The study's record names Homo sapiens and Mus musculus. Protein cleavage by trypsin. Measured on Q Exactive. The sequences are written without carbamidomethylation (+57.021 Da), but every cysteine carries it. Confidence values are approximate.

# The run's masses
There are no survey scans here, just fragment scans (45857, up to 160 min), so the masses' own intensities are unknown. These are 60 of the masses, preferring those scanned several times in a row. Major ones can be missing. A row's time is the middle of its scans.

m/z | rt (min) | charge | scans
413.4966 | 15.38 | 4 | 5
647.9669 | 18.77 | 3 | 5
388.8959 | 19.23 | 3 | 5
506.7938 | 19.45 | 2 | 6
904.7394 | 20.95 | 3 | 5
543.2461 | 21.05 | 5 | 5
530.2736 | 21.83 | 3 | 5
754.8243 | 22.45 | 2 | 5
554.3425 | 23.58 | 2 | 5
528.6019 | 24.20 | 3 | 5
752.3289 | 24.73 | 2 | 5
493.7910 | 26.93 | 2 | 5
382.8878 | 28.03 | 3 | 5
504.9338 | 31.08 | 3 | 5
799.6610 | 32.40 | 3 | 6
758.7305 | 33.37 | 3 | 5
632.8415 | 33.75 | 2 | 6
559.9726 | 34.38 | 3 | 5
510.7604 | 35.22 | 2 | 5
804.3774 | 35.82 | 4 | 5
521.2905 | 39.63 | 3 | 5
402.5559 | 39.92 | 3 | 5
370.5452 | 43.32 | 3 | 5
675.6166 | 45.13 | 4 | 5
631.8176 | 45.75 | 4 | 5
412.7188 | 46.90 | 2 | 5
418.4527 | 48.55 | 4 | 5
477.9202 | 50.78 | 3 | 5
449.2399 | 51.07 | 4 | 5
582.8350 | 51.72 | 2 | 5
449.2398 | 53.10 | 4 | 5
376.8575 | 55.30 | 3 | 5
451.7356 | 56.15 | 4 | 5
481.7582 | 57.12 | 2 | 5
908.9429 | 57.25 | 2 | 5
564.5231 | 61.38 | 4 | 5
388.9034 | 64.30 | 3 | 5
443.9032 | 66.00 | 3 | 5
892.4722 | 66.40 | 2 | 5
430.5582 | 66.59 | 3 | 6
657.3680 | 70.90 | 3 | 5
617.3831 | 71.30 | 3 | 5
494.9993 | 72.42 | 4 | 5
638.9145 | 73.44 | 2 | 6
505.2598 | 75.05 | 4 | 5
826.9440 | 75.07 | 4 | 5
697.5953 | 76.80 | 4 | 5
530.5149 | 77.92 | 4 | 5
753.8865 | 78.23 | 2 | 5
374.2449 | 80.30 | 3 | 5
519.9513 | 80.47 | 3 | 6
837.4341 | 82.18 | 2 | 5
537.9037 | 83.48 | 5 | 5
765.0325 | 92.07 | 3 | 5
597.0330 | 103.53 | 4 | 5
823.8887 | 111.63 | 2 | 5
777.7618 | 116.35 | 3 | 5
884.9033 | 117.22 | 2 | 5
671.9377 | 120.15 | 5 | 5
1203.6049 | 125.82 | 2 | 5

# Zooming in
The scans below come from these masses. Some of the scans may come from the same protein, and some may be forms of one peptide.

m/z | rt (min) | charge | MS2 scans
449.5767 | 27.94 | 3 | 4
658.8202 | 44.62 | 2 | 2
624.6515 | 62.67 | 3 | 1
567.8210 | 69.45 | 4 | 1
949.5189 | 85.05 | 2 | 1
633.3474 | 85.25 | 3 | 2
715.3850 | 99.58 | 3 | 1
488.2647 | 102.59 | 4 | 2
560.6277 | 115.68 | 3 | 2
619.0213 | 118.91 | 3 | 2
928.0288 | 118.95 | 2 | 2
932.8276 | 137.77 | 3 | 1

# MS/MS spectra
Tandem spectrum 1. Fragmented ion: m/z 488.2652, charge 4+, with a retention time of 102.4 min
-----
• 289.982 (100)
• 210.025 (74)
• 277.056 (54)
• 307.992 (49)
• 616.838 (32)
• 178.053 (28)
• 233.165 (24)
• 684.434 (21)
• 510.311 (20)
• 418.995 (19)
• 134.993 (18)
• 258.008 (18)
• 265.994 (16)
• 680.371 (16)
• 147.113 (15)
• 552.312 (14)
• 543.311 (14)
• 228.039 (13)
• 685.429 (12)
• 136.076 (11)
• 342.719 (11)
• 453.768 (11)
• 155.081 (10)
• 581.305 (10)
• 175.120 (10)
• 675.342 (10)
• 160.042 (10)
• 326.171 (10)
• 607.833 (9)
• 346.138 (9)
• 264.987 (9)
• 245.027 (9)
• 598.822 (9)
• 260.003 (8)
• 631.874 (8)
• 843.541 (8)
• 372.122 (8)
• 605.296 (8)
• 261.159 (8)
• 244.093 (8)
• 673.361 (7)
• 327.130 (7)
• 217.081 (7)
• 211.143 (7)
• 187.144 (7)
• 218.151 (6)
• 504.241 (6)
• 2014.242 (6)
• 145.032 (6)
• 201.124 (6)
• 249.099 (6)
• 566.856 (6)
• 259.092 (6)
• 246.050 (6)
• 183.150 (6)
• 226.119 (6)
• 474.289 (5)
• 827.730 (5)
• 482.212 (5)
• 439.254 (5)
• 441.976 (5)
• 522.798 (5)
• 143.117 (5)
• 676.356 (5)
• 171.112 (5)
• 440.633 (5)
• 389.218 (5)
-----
Peaks accounted for:
y1	147.11
y2	218.15
y8	843.54
y10(2+)	552.31
y11(2+)	616.84
b2	261.16
b3	389.22
b4	504.24
b5	605.30
y2-17	201.12
y10-18(2+)	543.31
y11-18(2+)	607.83
a2	233.17
Candidate: FLQDTIEEMALKNKAAK
Confidence: 99%
Source protein: Mitochondrial proton/calcium exchanger protein (LETM1, O95202)

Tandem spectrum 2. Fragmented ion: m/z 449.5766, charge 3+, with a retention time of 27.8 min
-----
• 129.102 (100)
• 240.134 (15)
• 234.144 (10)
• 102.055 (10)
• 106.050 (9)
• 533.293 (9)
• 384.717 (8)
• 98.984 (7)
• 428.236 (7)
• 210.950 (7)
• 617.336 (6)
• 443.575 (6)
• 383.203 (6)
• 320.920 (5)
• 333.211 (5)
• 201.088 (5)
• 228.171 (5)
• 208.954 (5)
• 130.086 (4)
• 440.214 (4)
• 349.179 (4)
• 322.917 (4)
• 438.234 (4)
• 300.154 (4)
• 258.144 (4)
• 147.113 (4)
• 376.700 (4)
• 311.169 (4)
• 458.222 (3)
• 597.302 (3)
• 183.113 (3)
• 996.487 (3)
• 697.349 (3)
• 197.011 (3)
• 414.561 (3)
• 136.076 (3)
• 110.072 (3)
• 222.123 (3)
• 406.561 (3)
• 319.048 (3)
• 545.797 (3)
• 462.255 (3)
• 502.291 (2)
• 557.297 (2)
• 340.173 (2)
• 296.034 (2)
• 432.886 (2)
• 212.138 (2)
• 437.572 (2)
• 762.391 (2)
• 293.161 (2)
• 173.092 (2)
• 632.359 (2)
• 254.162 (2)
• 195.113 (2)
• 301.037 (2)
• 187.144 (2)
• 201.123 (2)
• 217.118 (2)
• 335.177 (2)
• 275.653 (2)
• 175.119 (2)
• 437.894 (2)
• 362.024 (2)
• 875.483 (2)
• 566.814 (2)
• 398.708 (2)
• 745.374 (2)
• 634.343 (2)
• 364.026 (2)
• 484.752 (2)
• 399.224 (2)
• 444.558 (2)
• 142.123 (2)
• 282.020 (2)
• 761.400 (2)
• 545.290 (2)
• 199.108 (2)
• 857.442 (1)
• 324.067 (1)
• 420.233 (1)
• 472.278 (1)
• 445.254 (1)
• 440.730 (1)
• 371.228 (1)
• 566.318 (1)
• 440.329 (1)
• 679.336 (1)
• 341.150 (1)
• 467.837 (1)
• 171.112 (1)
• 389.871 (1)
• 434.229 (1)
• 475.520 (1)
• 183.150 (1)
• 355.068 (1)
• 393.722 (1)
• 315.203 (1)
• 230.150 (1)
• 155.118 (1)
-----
Peaks accounted for:
y1	106.05
y2	234.14
y3	333.21
y4	462.26
y5	533.29
y6	632.36
y7	761.40
y8(2+)	445.25
y10(2+)	545.29
y11(3+)	406.56
b2	258.14
b4	458.22
b10(2+)	557.30
y2-17	217.12
y3-18	315.20
b2-18	240.13
b3-18	311.17
b4-18	440.21
b6-18	697.35
b6-18(2+)	349.18
b7-18(2+)	398.71
b8-18(2+)	434.23
b9-18	996.49
a1	102.06
a2	230.15
p-18(3+)	443.58
int. EVA	300.15
int. VAEV	399.22
Candidate: EKAEKEVAEVKS
Confidence: 99%
Source protein: Mitochondrial proton/calcium exchanger protein (LETM1, O95202)

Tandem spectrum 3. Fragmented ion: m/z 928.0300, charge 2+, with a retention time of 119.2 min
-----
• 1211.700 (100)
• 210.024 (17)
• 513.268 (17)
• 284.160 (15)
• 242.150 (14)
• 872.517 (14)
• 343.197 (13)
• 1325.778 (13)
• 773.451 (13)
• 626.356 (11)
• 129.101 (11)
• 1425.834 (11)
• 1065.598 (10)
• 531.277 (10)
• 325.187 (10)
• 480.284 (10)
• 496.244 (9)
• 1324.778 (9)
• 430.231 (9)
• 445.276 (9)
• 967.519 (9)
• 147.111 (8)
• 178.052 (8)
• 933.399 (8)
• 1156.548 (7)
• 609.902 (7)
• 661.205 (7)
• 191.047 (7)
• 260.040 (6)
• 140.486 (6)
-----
Peaks accounted for:
y1	147.11
y4	445.28
y7	773.45
y8	872.52
y11	1211.70
y12	1324.78
y13	1425.83
b4	430.23
b5	531.28
y1-18	129.10
b3-18	284.16
b5-18	513.27
b6-18	626.36
int. LQ	242.15
int. TLQ-18	325.19
int. TLQ	343.20
y12+i	1325.78
Candidate: STLQTLPEIVAKEAQVK
Confidence: 90%
Source protein: Mitochondrial proton/calcium exchanger protein (LETM1, O95202)

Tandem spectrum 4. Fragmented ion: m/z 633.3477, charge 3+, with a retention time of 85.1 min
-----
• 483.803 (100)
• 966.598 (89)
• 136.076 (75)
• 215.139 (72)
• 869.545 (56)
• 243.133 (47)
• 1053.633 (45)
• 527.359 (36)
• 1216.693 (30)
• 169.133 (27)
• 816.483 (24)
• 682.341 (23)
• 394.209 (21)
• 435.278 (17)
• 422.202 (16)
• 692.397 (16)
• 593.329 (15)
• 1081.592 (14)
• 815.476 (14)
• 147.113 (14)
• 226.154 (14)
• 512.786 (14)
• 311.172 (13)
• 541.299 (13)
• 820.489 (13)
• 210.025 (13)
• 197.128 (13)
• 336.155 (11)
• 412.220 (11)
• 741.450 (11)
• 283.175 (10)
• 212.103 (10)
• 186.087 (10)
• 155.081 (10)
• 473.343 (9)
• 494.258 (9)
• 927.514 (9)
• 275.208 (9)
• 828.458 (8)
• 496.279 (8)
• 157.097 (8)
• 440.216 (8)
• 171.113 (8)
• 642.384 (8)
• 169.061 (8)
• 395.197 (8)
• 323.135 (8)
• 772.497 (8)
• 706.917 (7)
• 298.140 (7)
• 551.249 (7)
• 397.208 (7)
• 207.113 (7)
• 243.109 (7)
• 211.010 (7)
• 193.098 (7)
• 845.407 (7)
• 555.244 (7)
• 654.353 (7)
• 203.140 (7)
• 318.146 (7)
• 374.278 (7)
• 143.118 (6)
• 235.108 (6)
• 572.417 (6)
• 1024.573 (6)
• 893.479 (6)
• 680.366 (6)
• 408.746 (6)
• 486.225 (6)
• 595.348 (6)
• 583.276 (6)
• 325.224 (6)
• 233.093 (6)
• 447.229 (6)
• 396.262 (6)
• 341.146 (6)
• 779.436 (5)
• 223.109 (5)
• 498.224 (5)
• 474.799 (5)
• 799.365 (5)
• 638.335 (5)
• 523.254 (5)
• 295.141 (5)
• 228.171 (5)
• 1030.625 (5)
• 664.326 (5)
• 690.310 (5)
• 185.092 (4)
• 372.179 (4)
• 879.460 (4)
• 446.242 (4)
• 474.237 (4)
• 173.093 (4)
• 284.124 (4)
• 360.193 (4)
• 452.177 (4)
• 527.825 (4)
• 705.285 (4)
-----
Peaks accounted for:
y1	147.11
y2	275.21
y3	374.28
y4	473.34
y5	572.42
y7	772.50
y8	869.55
y8(2+)	435.28
y9	966.60
y9(2+)	483.80
y10	1053.63
y11	1216.69
y13(2+)	706.92
y16(2+)	828.46
b2	243.13
b3	372.18
b5	486.23
b6	583.28
b7	682.34
b8	845.41
y9-18(2+)	474.80
b7-18	664.33
a2	215.14
int. GP	155.08
int. SP-28	157.10
int. PV-28	169.13
int. SP	185.09
int. PV	197.13
int. GGP	212.10
int. VK	228.17
int. PAE	298.14
int. GGPV	311.17
int. EGGP	341.15
int. PVY	360.19
int. PAEV	397.21
int. PAEVV	496.28
int. PPAEVV	593.33
int. PAEVVV	595.35
immonium Y	136.08
Candidate: LEEGGPVYSPPAEVVVKK
Confidence: 99%
Source protein: Mitochondrial proton/calcium exchanger protein (LETM1, O95202)
Another precursor seems to contribute: GQGPGEVDPKVAL, charge 2, m/z 633.84; its peaks: b2 186.09, y2 203.14, b3 243.11, y5 527.36, y6 642.38, y7 741.45, y9 927.51, y10 1024.57, y11 1081.59

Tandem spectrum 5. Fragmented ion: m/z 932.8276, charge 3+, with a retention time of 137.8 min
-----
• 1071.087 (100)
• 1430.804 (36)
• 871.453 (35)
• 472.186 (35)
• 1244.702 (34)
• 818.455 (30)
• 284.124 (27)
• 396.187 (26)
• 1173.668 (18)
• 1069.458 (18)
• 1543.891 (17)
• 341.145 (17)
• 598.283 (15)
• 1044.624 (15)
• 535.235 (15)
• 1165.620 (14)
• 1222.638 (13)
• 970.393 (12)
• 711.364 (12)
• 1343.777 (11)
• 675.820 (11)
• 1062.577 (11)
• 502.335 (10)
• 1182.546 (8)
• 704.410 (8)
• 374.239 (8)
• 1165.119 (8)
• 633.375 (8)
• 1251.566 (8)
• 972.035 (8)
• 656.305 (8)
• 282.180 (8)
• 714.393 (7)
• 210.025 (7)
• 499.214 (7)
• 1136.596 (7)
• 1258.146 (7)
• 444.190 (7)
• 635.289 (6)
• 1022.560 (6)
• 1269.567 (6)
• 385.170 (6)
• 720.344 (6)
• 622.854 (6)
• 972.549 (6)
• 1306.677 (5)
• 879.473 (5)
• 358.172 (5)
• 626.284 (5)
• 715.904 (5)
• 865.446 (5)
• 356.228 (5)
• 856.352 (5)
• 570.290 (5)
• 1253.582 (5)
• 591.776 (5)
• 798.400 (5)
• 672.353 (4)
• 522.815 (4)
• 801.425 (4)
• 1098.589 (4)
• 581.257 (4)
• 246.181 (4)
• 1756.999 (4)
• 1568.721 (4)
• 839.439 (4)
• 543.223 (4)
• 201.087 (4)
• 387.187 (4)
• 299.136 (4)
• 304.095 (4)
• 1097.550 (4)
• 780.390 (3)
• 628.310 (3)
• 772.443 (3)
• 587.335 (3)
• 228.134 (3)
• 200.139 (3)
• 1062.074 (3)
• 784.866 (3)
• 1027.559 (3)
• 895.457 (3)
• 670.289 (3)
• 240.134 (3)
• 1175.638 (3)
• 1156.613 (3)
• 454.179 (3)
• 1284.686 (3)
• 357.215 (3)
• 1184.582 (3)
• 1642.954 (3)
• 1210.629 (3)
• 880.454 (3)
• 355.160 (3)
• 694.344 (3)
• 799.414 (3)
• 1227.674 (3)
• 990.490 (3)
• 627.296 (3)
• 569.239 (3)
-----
Peaks accounted for:
y2	246.18
y3	374.24
y4	502.34
y5	633.38
y6	704.41
y7	818.46
y9	1044.62
y9(2+)	522.82
y10	1173.67
y10(2+)	587.34
y11	1244.70
y11(2+)	622.85
y12	1343.78
y13	1430.80
y13(2+)	715.90
y14	1543.89
y14(2+)	772.44
y15	1642.95
y16	1757.00
y18(2+)	972.04
y19(2+)	1022.56
y20(2+)	1071.09
y21(2+)	1136.60
y22(2+)	1165.12
y23(2+)	1222.64
y24(2+)	1258.15
y25(2+)	1306.68
y25(3+)	871.45
b3	282.18
b7	656.31
b13	1253.58
y3-18	356.23
y3-17	357.22
y7-17	801.43
y11-17	1227.67
y20-18(2+)	1062.07
y20-17(2+)	1062.58
y22-17(2+)	1156.61
a7	628.31
int. IN-28	200.14
int. AE	201.09
int. IN	228.13
int. APA	240.13
int. PAN[+0.9840]	284.12
int. N[+0.9840]GM	304.10
int. PAN[+0.9840]G	341.15
int. APAN[+0.9840]	355.16
int. PTGE	385.17
int. SVAE	387.19
int. PAN[+0.9840]GM	472.19
int. PTGEN	499.21
int. PAN[+0.9840]GMP	569.24
int. PTGENV	598.28
y22(2+)+i	1165.62
Candidate: LAPAN[+0.9840]GMPTGENVISVAELINAMKQVK
Confidence: 98%
Source protein: Mitochondrial proton/calcium exchanger protein (LETM1, O95202)

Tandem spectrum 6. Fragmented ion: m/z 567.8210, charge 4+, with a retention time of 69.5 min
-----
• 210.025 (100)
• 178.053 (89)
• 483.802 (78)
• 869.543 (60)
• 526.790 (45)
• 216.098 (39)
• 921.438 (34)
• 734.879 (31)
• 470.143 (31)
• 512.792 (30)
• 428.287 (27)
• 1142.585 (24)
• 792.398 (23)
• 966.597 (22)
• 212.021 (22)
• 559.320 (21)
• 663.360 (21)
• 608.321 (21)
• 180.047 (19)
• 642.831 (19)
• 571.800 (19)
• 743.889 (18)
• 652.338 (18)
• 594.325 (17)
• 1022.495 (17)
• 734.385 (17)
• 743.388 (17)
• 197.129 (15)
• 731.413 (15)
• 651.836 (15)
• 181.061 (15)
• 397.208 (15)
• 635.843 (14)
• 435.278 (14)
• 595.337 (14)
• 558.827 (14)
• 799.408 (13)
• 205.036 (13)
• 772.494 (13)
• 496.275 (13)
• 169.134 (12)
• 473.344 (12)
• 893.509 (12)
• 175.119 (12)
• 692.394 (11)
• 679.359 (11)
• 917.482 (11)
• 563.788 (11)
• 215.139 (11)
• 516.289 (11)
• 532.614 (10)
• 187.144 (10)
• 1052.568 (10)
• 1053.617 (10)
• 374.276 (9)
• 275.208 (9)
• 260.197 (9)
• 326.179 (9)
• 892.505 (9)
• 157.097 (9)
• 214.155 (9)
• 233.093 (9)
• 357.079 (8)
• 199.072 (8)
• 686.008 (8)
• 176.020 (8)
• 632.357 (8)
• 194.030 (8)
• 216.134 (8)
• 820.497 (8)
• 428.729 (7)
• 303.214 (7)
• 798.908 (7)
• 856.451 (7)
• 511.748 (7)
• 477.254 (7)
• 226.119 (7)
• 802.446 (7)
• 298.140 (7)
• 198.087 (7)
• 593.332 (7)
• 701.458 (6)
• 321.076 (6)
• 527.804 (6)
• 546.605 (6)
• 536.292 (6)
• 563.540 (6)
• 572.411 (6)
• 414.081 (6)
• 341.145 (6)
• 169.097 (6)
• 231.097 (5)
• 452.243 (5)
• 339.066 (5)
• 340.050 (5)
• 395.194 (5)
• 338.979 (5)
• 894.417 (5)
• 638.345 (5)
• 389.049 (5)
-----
Relative to scan 4, the neutral mass is about 370.23 Da heavier. Recurring here: scan 4's y3, y4, y5, y7, y8, y8(2+), y9 and y9(2+). Shifted by that mass: scan 4's b5 to 856.45 (b8 here), b7 to 1052.57 (b10 here).
Peaks accounted for:
y2	275.21
y3	374.28
y4	473.34
y5	572.41
y6	701.46
y7	772.49
y8	869.54
y8(2+)	435.28
y9	966.60
y9(2+)	483.80
b8	856.45
b8(2+)	428.73
b9(2+)	477.25
b10	1052.57
b10(2+)	526.79
b11(2+)	608.32
b12(2+)	651.84
b2-17	226.12
b12-18(2+)	642.83
int. PAE	298.14
int. EGGP	341.15
int. PPAE	395.19
int. PAEV	397.21
int. PAEVV	496.28
int. PPAEVV	593.33
b12(2+)+i	652.34
Candidate: NKKLEEGGPVYSPPAEVVVKK
Confidence: 99%
Source protein: Mitochondrial proton/calcium exchanger protein (LETM1, O95202)
Another precursor seems to contribute: LTEEFQNVR, charge 2, m/z 568.29; its peaks: y1 175.12, b2 215.14, y4 516.29, y5 663.36, y6 792.40, y7 921.44, y8 1022.50

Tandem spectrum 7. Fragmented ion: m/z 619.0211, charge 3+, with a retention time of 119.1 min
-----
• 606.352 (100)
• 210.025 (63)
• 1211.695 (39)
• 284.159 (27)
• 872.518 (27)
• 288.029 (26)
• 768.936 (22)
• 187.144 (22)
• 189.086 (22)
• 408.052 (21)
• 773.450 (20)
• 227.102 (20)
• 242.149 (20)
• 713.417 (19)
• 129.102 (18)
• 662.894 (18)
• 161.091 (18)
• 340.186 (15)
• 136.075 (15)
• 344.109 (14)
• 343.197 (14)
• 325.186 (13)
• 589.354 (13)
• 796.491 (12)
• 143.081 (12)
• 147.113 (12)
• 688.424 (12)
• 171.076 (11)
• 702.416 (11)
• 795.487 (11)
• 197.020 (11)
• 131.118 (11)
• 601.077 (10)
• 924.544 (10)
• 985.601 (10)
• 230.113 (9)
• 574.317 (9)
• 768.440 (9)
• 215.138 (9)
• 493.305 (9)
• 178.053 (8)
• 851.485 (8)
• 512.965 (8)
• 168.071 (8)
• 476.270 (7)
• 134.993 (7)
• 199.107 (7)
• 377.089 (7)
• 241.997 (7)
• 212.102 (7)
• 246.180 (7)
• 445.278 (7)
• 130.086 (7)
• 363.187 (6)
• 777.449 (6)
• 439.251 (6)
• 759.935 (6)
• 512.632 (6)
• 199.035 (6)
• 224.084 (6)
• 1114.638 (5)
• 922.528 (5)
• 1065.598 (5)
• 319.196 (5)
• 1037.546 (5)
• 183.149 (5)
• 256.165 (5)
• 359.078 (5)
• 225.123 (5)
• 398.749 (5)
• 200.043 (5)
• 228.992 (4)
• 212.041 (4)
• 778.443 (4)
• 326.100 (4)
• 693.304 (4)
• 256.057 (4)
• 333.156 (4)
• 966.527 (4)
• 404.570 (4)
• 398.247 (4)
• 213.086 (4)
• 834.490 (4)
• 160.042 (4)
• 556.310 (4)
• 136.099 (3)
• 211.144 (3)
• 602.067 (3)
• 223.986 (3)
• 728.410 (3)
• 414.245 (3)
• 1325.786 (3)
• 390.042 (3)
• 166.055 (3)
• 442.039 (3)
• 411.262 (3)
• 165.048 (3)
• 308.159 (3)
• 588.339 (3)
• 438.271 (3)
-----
The same neutral mass as scan 3, in a different charge state and at about the same time. The peaks in common include scan 3's y1, y4, y7, y8 and y11.
Peaks accounted for:
y1	147.11
y2	246.18
y4	445.28
y5	574.32
y6	702.42
y7	773.45
y8	872.52
y9	985.60
y9(2+)	493.31
y10	1114.64
y11	1211.70
y11(2+)	606.35
y12(2+)	662.89
y13(2+)	713.42
y14(2+)	777.45
b2	189.09
y1-18	129.10
y1-17	130.09
y5-18	556.31
y6-17(2+)	343.20
y14-18(2+)	768.44
y14-17(2+)	768.94
b2-18	171.08
b3-18	284.16
a2	161.09
int. LP-28	183.15
int. TL-28	187.14
int. PE-28	199.11
int. LP	211.14
int. QT-18	212.10
int. TL	215.14
int. PE	227.10
int. QT	230.11
int. LQ	242.15
int. LPE	340.19
int. PEIV	439.25
Candidate: STLQTLPEIVAKEAQVK
Confidence: 99%
Source protein: Mitochondrial proton/calcium exchanger protein (LETM1, O95202)

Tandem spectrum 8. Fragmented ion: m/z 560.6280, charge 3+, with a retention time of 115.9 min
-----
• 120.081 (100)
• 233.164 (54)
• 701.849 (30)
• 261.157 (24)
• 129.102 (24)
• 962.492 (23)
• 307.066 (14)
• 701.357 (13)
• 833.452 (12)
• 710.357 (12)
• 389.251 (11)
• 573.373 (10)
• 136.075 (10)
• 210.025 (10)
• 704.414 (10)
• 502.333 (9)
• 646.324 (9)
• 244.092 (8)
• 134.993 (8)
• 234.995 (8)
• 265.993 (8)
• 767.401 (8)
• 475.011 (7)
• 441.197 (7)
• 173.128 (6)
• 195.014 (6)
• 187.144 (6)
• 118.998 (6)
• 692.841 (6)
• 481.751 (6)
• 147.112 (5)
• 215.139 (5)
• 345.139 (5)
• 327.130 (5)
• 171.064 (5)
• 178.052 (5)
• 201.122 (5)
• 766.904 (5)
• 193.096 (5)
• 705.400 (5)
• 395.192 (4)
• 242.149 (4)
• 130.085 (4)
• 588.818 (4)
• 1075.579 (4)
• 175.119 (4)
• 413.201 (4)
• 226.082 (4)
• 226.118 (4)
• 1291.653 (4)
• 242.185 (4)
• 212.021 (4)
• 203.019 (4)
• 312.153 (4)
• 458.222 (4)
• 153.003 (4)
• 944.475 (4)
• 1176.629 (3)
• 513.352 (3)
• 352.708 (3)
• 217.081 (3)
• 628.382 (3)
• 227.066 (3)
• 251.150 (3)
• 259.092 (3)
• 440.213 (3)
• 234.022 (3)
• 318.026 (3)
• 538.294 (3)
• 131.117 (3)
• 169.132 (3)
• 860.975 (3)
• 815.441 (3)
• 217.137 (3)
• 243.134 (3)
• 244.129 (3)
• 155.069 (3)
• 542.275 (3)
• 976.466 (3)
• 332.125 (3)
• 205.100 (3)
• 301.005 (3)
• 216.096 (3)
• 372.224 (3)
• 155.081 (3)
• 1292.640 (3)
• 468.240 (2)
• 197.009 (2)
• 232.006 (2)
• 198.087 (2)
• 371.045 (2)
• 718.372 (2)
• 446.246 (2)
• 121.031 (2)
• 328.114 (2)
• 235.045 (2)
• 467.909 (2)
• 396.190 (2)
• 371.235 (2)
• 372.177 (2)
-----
Relative to scan 1, this peptide measures about 270.17 Da lighter. The peaks in common include scan 1's b2 and y1. Moved by the same mass, divided by the ion's charge: that scan's y8 to 573.37 (y5 here), y11(2+) to 481.75 (y8(2+) here).
Peaks accounted for:
y1	147.11
y3	389.25
y4	502.33
y5	573.37
y6	704.41
y6(2+)	352.71
y7	833.45
y8	962.49
y8(2+)	481.75
y9	1075.58
y9(2+)	538.29
y10	1176.63
y10(2+)	588.82
y11	1291.65
y11(2+)	646.32
y13(2+)	766.90
b2	261.16
b6	718.37
b8	976.47
b12(2+)	710.36
y1-18	129.10
y1-17	130.09
y2-17	244.13
y3-17	372.22
y7-18	815.44
y8-18	944.48
b6-17	701.36
b12-17(2+)	701.85
a2	233.16
int. TI-28	187.14
int. TI	215.14
int. QD-28	216.10
int. DT	217.08
int. LQ	242.15
int. LK	242.19
int. IE	243.13
int. QD	244.09
int. EE	259.09
int. QDT-18	327.13
int. EMA	332.13
int. QDT	345.14
int. IEE	372.18
int. LQDT	458.22
immonium F	120.08
y13(2+)+i	767.40
Candidate: FLQDTIEEMALKNK
Confidence: 99%
Source protein: Mitochondrial proton/calcium exchanger protein (LETM1, O95202)

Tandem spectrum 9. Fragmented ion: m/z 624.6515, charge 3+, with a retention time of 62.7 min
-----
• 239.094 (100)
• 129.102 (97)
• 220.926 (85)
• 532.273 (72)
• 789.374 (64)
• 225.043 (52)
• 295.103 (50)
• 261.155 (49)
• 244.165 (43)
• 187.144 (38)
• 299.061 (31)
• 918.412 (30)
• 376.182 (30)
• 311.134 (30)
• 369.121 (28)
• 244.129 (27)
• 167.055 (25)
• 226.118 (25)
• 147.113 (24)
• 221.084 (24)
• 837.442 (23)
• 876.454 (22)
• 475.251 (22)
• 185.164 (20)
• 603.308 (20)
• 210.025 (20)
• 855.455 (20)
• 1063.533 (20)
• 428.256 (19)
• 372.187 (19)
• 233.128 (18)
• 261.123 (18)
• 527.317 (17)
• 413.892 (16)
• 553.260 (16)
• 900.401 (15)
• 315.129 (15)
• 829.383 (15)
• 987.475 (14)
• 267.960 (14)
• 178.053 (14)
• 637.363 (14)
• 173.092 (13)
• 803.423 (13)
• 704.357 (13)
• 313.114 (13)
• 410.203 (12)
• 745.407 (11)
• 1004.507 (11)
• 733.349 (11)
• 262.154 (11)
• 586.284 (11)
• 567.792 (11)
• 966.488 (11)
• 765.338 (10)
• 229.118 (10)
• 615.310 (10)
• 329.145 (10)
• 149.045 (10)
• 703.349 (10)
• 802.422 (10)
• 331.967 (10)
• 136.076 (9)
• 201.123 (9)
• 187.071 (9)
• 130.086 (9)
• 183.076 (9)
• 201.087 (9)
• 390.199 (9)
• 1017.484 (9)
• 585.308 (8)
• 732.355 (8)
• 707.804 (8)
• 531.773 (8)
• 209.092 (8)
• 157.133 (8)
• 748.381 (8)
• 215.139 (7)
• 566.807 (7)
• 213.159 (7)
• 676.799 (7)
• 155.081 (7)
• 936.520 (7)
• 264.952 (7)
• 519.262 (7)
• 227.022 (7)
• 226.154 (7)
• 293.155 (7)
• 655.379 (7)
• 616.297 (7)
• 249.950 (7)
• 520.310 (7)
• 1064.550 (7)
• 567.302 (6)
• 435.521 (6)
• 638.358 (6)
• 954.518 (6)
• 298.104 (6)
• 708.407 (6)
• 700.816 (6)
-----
Peaks accounted for:
y1	147.11
y2	261.16
y3	376.18
y4	475.25
y5	603.31
y6	732.36
y7	789.37
y8	918.41
y9	1017.48
b2	201.09
b3	329.15
b6	655.38
b8	855.46
b9	954.52
y1-18	129.10
y1-17	130.09
y2-17	244.13
y5-17	586.28
y5-18(2+)	293.16
y8-18	900.40
b2-18	183.08
b3-18	311.13
b4-18	410.20
b6-18	637.36
b7-18	708.41
b8-18	837.44
b9-18	936.52
a2	173.09
int. GEQ	315.13
Candidate: EAQVKVAEVEGEQVDNK
Confidence: 99%
Source protein: Mitochondrial proton/calcium exchanger protein (LETM1, O95202)

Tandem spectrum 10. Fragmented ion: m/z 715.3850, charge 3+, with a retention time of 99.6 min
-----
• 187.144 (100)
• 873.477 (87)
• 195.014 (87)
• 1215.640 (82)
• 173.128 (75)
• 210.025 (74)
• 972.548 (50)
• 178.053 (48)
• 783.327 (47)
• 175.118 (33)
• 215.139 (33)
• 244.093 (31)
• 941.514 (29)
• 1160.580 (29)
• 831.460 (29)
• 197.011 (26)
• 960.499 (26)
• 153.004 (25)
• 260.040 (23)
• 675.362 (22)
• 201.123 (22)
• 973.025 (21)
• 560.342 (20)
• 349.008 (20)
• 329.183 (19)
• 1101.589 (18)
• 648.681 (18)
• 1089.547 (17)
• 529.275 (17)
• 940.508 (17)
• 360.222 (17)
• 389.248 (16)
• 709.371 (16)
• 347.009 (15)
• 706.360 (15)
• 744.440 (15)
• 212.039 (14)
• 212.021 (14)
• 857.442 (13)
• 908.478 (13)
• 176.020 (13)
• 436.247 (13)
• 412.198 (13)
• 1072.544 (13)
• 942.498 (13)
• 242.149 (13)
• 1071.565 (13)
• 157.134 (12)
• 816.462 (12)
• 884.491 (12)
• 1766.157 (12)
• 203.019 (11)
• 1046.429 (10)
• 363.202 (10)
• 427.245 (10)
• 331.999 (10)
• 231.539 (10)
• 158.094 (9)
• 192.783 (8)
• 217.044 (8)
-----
Peaks accounted for:
y3	360.22
y5	560.34
y6	675.36
y8	831.46
y9	960.50
y10	1089.55
y11	1160.58
y17(2+)	908.48
y18(3+)	648.68
b2	201.12
b8(2+)	436.25
y6-18(2+)	329.18
y9-18	942.50
b8-18(2+)	427.25
a2	173.13
p-18(3+)	709.37
Candidate: SIKADDKLIAEEGVDSLNVK
Confidence: 99%
Source protein: Mitochondrial proton/calcium exchanger protein (LETM1, O95202)

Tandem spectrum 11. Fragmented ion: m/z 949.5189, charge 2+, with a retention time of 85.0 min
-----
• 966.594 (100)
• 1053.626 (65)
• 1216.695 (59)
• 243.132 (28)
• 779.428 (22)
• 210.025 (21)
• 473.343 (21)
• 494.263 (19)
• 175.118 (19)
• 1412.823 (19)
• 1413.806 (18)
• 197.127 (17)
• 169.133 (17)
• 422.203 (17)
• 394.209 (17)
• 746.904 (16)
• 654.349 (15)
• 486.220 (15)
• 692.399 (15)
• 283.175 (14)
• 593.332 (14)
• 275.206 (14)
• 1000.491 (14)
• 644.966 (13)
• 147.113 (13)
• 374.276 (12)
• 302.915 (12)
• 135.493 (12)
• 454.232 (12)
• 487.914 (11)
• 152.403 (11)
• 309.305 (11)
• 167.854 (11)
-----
The same neutral mass as scan 4, in a different charge state and at about the same time. Shared peaks include that scan's b5, y1, y2, y3, y4, y9, y10 and y11.
Peaks accounted for:
y1	147.11
y2	275.21
y3	374.28
y4	473.34
y9	966.59
y10	1053.63
y11	1216.70
y13	1412.82
b2	243.13
b5	486.22
int. PV-28	169.13
int. PV	197.13
int. PPAEV	494.26
int. PPAEVV	593.33
Candidate: LEEGGPVYSPPAEVVVKK
Confidence: 99%
Source protein: Mitochondrial proton/calcium exchanger protein (LETM1, O95202)

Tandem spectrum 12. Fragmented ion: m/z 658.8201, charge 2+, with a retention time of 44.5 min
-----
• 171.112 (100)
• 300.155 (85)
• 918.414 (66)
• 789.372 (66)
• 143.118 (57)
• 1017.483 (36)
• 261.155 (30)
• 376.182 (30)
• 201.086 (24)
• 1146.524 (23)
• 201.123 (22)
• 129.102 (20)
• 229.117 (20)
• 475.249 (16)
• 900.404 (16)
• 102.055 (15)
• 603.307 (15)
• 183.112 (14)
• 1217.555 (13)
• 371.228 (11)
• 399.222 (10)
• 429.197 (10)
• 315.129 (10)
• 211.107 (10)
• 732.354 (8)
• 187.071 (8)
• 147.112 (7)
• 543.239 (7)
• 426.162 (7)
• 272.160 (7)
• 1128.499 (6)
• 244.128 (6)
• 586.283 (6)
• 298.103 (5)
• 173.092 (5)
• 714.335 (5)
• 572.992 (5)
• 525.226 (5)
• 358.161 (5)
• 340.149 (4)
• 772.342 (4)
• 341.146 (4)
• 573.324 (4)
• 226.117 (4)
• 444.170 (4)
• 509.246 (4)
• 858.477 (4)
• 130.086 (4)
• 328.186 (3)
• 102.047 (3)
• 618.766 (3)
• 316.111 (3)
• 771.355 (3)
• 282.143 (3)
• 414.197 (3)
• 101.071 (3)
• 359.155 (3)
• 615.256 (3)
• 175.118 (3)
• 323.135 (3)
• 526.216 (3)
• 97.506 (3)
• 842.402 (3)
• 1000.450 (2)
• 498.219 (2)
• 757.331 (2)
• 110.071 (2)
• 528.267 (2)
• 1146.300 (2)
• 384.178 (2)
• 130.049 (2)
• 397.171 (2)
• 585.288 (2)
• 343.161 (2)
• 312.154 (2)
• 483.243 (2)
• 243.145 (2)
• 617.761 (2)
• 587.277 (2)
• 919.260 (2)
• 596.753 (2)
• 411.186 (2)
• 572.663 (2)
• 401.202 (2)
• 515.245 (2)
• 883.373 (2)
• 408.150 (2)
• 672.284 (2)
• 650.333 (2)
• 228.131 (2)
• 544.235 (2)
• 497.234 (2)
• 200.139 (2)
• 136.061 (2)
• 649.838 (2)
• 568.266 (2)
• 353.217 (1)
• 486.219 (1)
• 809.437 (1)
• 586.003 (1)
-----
Relative to scan 9, the neutral mass is about 555.31 Da lighter. Recurring here: that scan's y2, y3, y4, y5, y6, y7, y8 and y9. Shifted by that mass: that scan's b8 to 300.16 (b3 here).
Peaks accounted for:
y1	147.11
y2	261.16
y3	376.18
y4	475.25
y5	603.31
y6	732.35
y7	789.37
y8	918.41
y9	1017.48
y9(2+)	509.25
y10	1146.52
y11	1217.56
b2	171.11
b3	300.16
b4	399.22
b5	528.27
b6	585.29
b7	714.34
y1-18	129.10
y1-17	130.09
y2-18	243.15
y2-17	244.13
y3-17	359.16
y5-17	586.28
y6-17(2+)	358.16
y7-18	771.36
y7-17	772.34
y8-18	900.40
y9-17	1000.45
b3-18	282.14
a2	143.12
a3	272.16
a4	371.23
int. AE-28	173.09
int. EG	187.07
int. QV-28	200.14
int. AE	201.09
int. EV-28	201.12
int. EV-18	211.11
int. QV	228.13
int. EV	229.12
int. EGE-18	298.10
int. GEQ	315.13
int. EGE	316.11
int. QVD	343.16
int. GEQV	414.20
int. AEVE	429.20
int. EGEQ	444.17
immonium Q	101.07
immonium E	102.06
Candidate: VAEVEGEQVDNK
Confidence: 99%
Source protein: Mitochondrial proton/calcium exchanger protein (LETM1, O95202)

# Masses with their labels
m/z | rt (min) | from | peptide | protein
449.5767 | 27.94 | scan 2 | EKAEKEVAEVKS | LETM1
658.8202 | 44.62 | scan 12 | VAEVEGEQVDNK | LETM1
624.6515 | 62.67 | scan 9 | EAQVKVAEVEGEQVDNK | LETM1
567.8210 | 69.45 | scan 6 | NKKLEEGGPVYSPPAEVVVKK | LETM1
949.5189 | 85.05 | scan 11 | LEEGGPVYSPPAEVVVKK | LETM1
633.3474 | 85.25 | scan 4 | LEEGGPVYSPPAEVVVKK | LETM1
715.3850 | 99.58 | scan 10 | SIKADDKLIAEEGVDSLNVK | LETM1
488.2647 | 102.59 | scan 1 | FLQDTIEEMALKNKAAK | LETM1
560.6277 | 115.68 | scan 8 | FLQDTIEEMALKNK | LETM1
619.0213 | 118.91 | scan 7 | STLQTLPEIVAKEAQVK | LETM1
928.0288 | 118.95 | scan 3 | STLQTLPEIVAKEAQVK | LETM1
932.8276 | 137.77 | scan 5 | LAPAN[+0.9840]GMPTGENVISVAELINAMKQVK | LETM1

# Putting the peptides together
- Scans 1, 2, 3, 4, 5, 6, 7, 8, 9, 10, 11 and 12: 10 peptides of Mitochondrial proton/calcium exchanger protein (LETM1, O95202). These scans cover residues 131-151, 263-279, 354-373, 435-463, 635-661 and 728-739 of its 739 residues.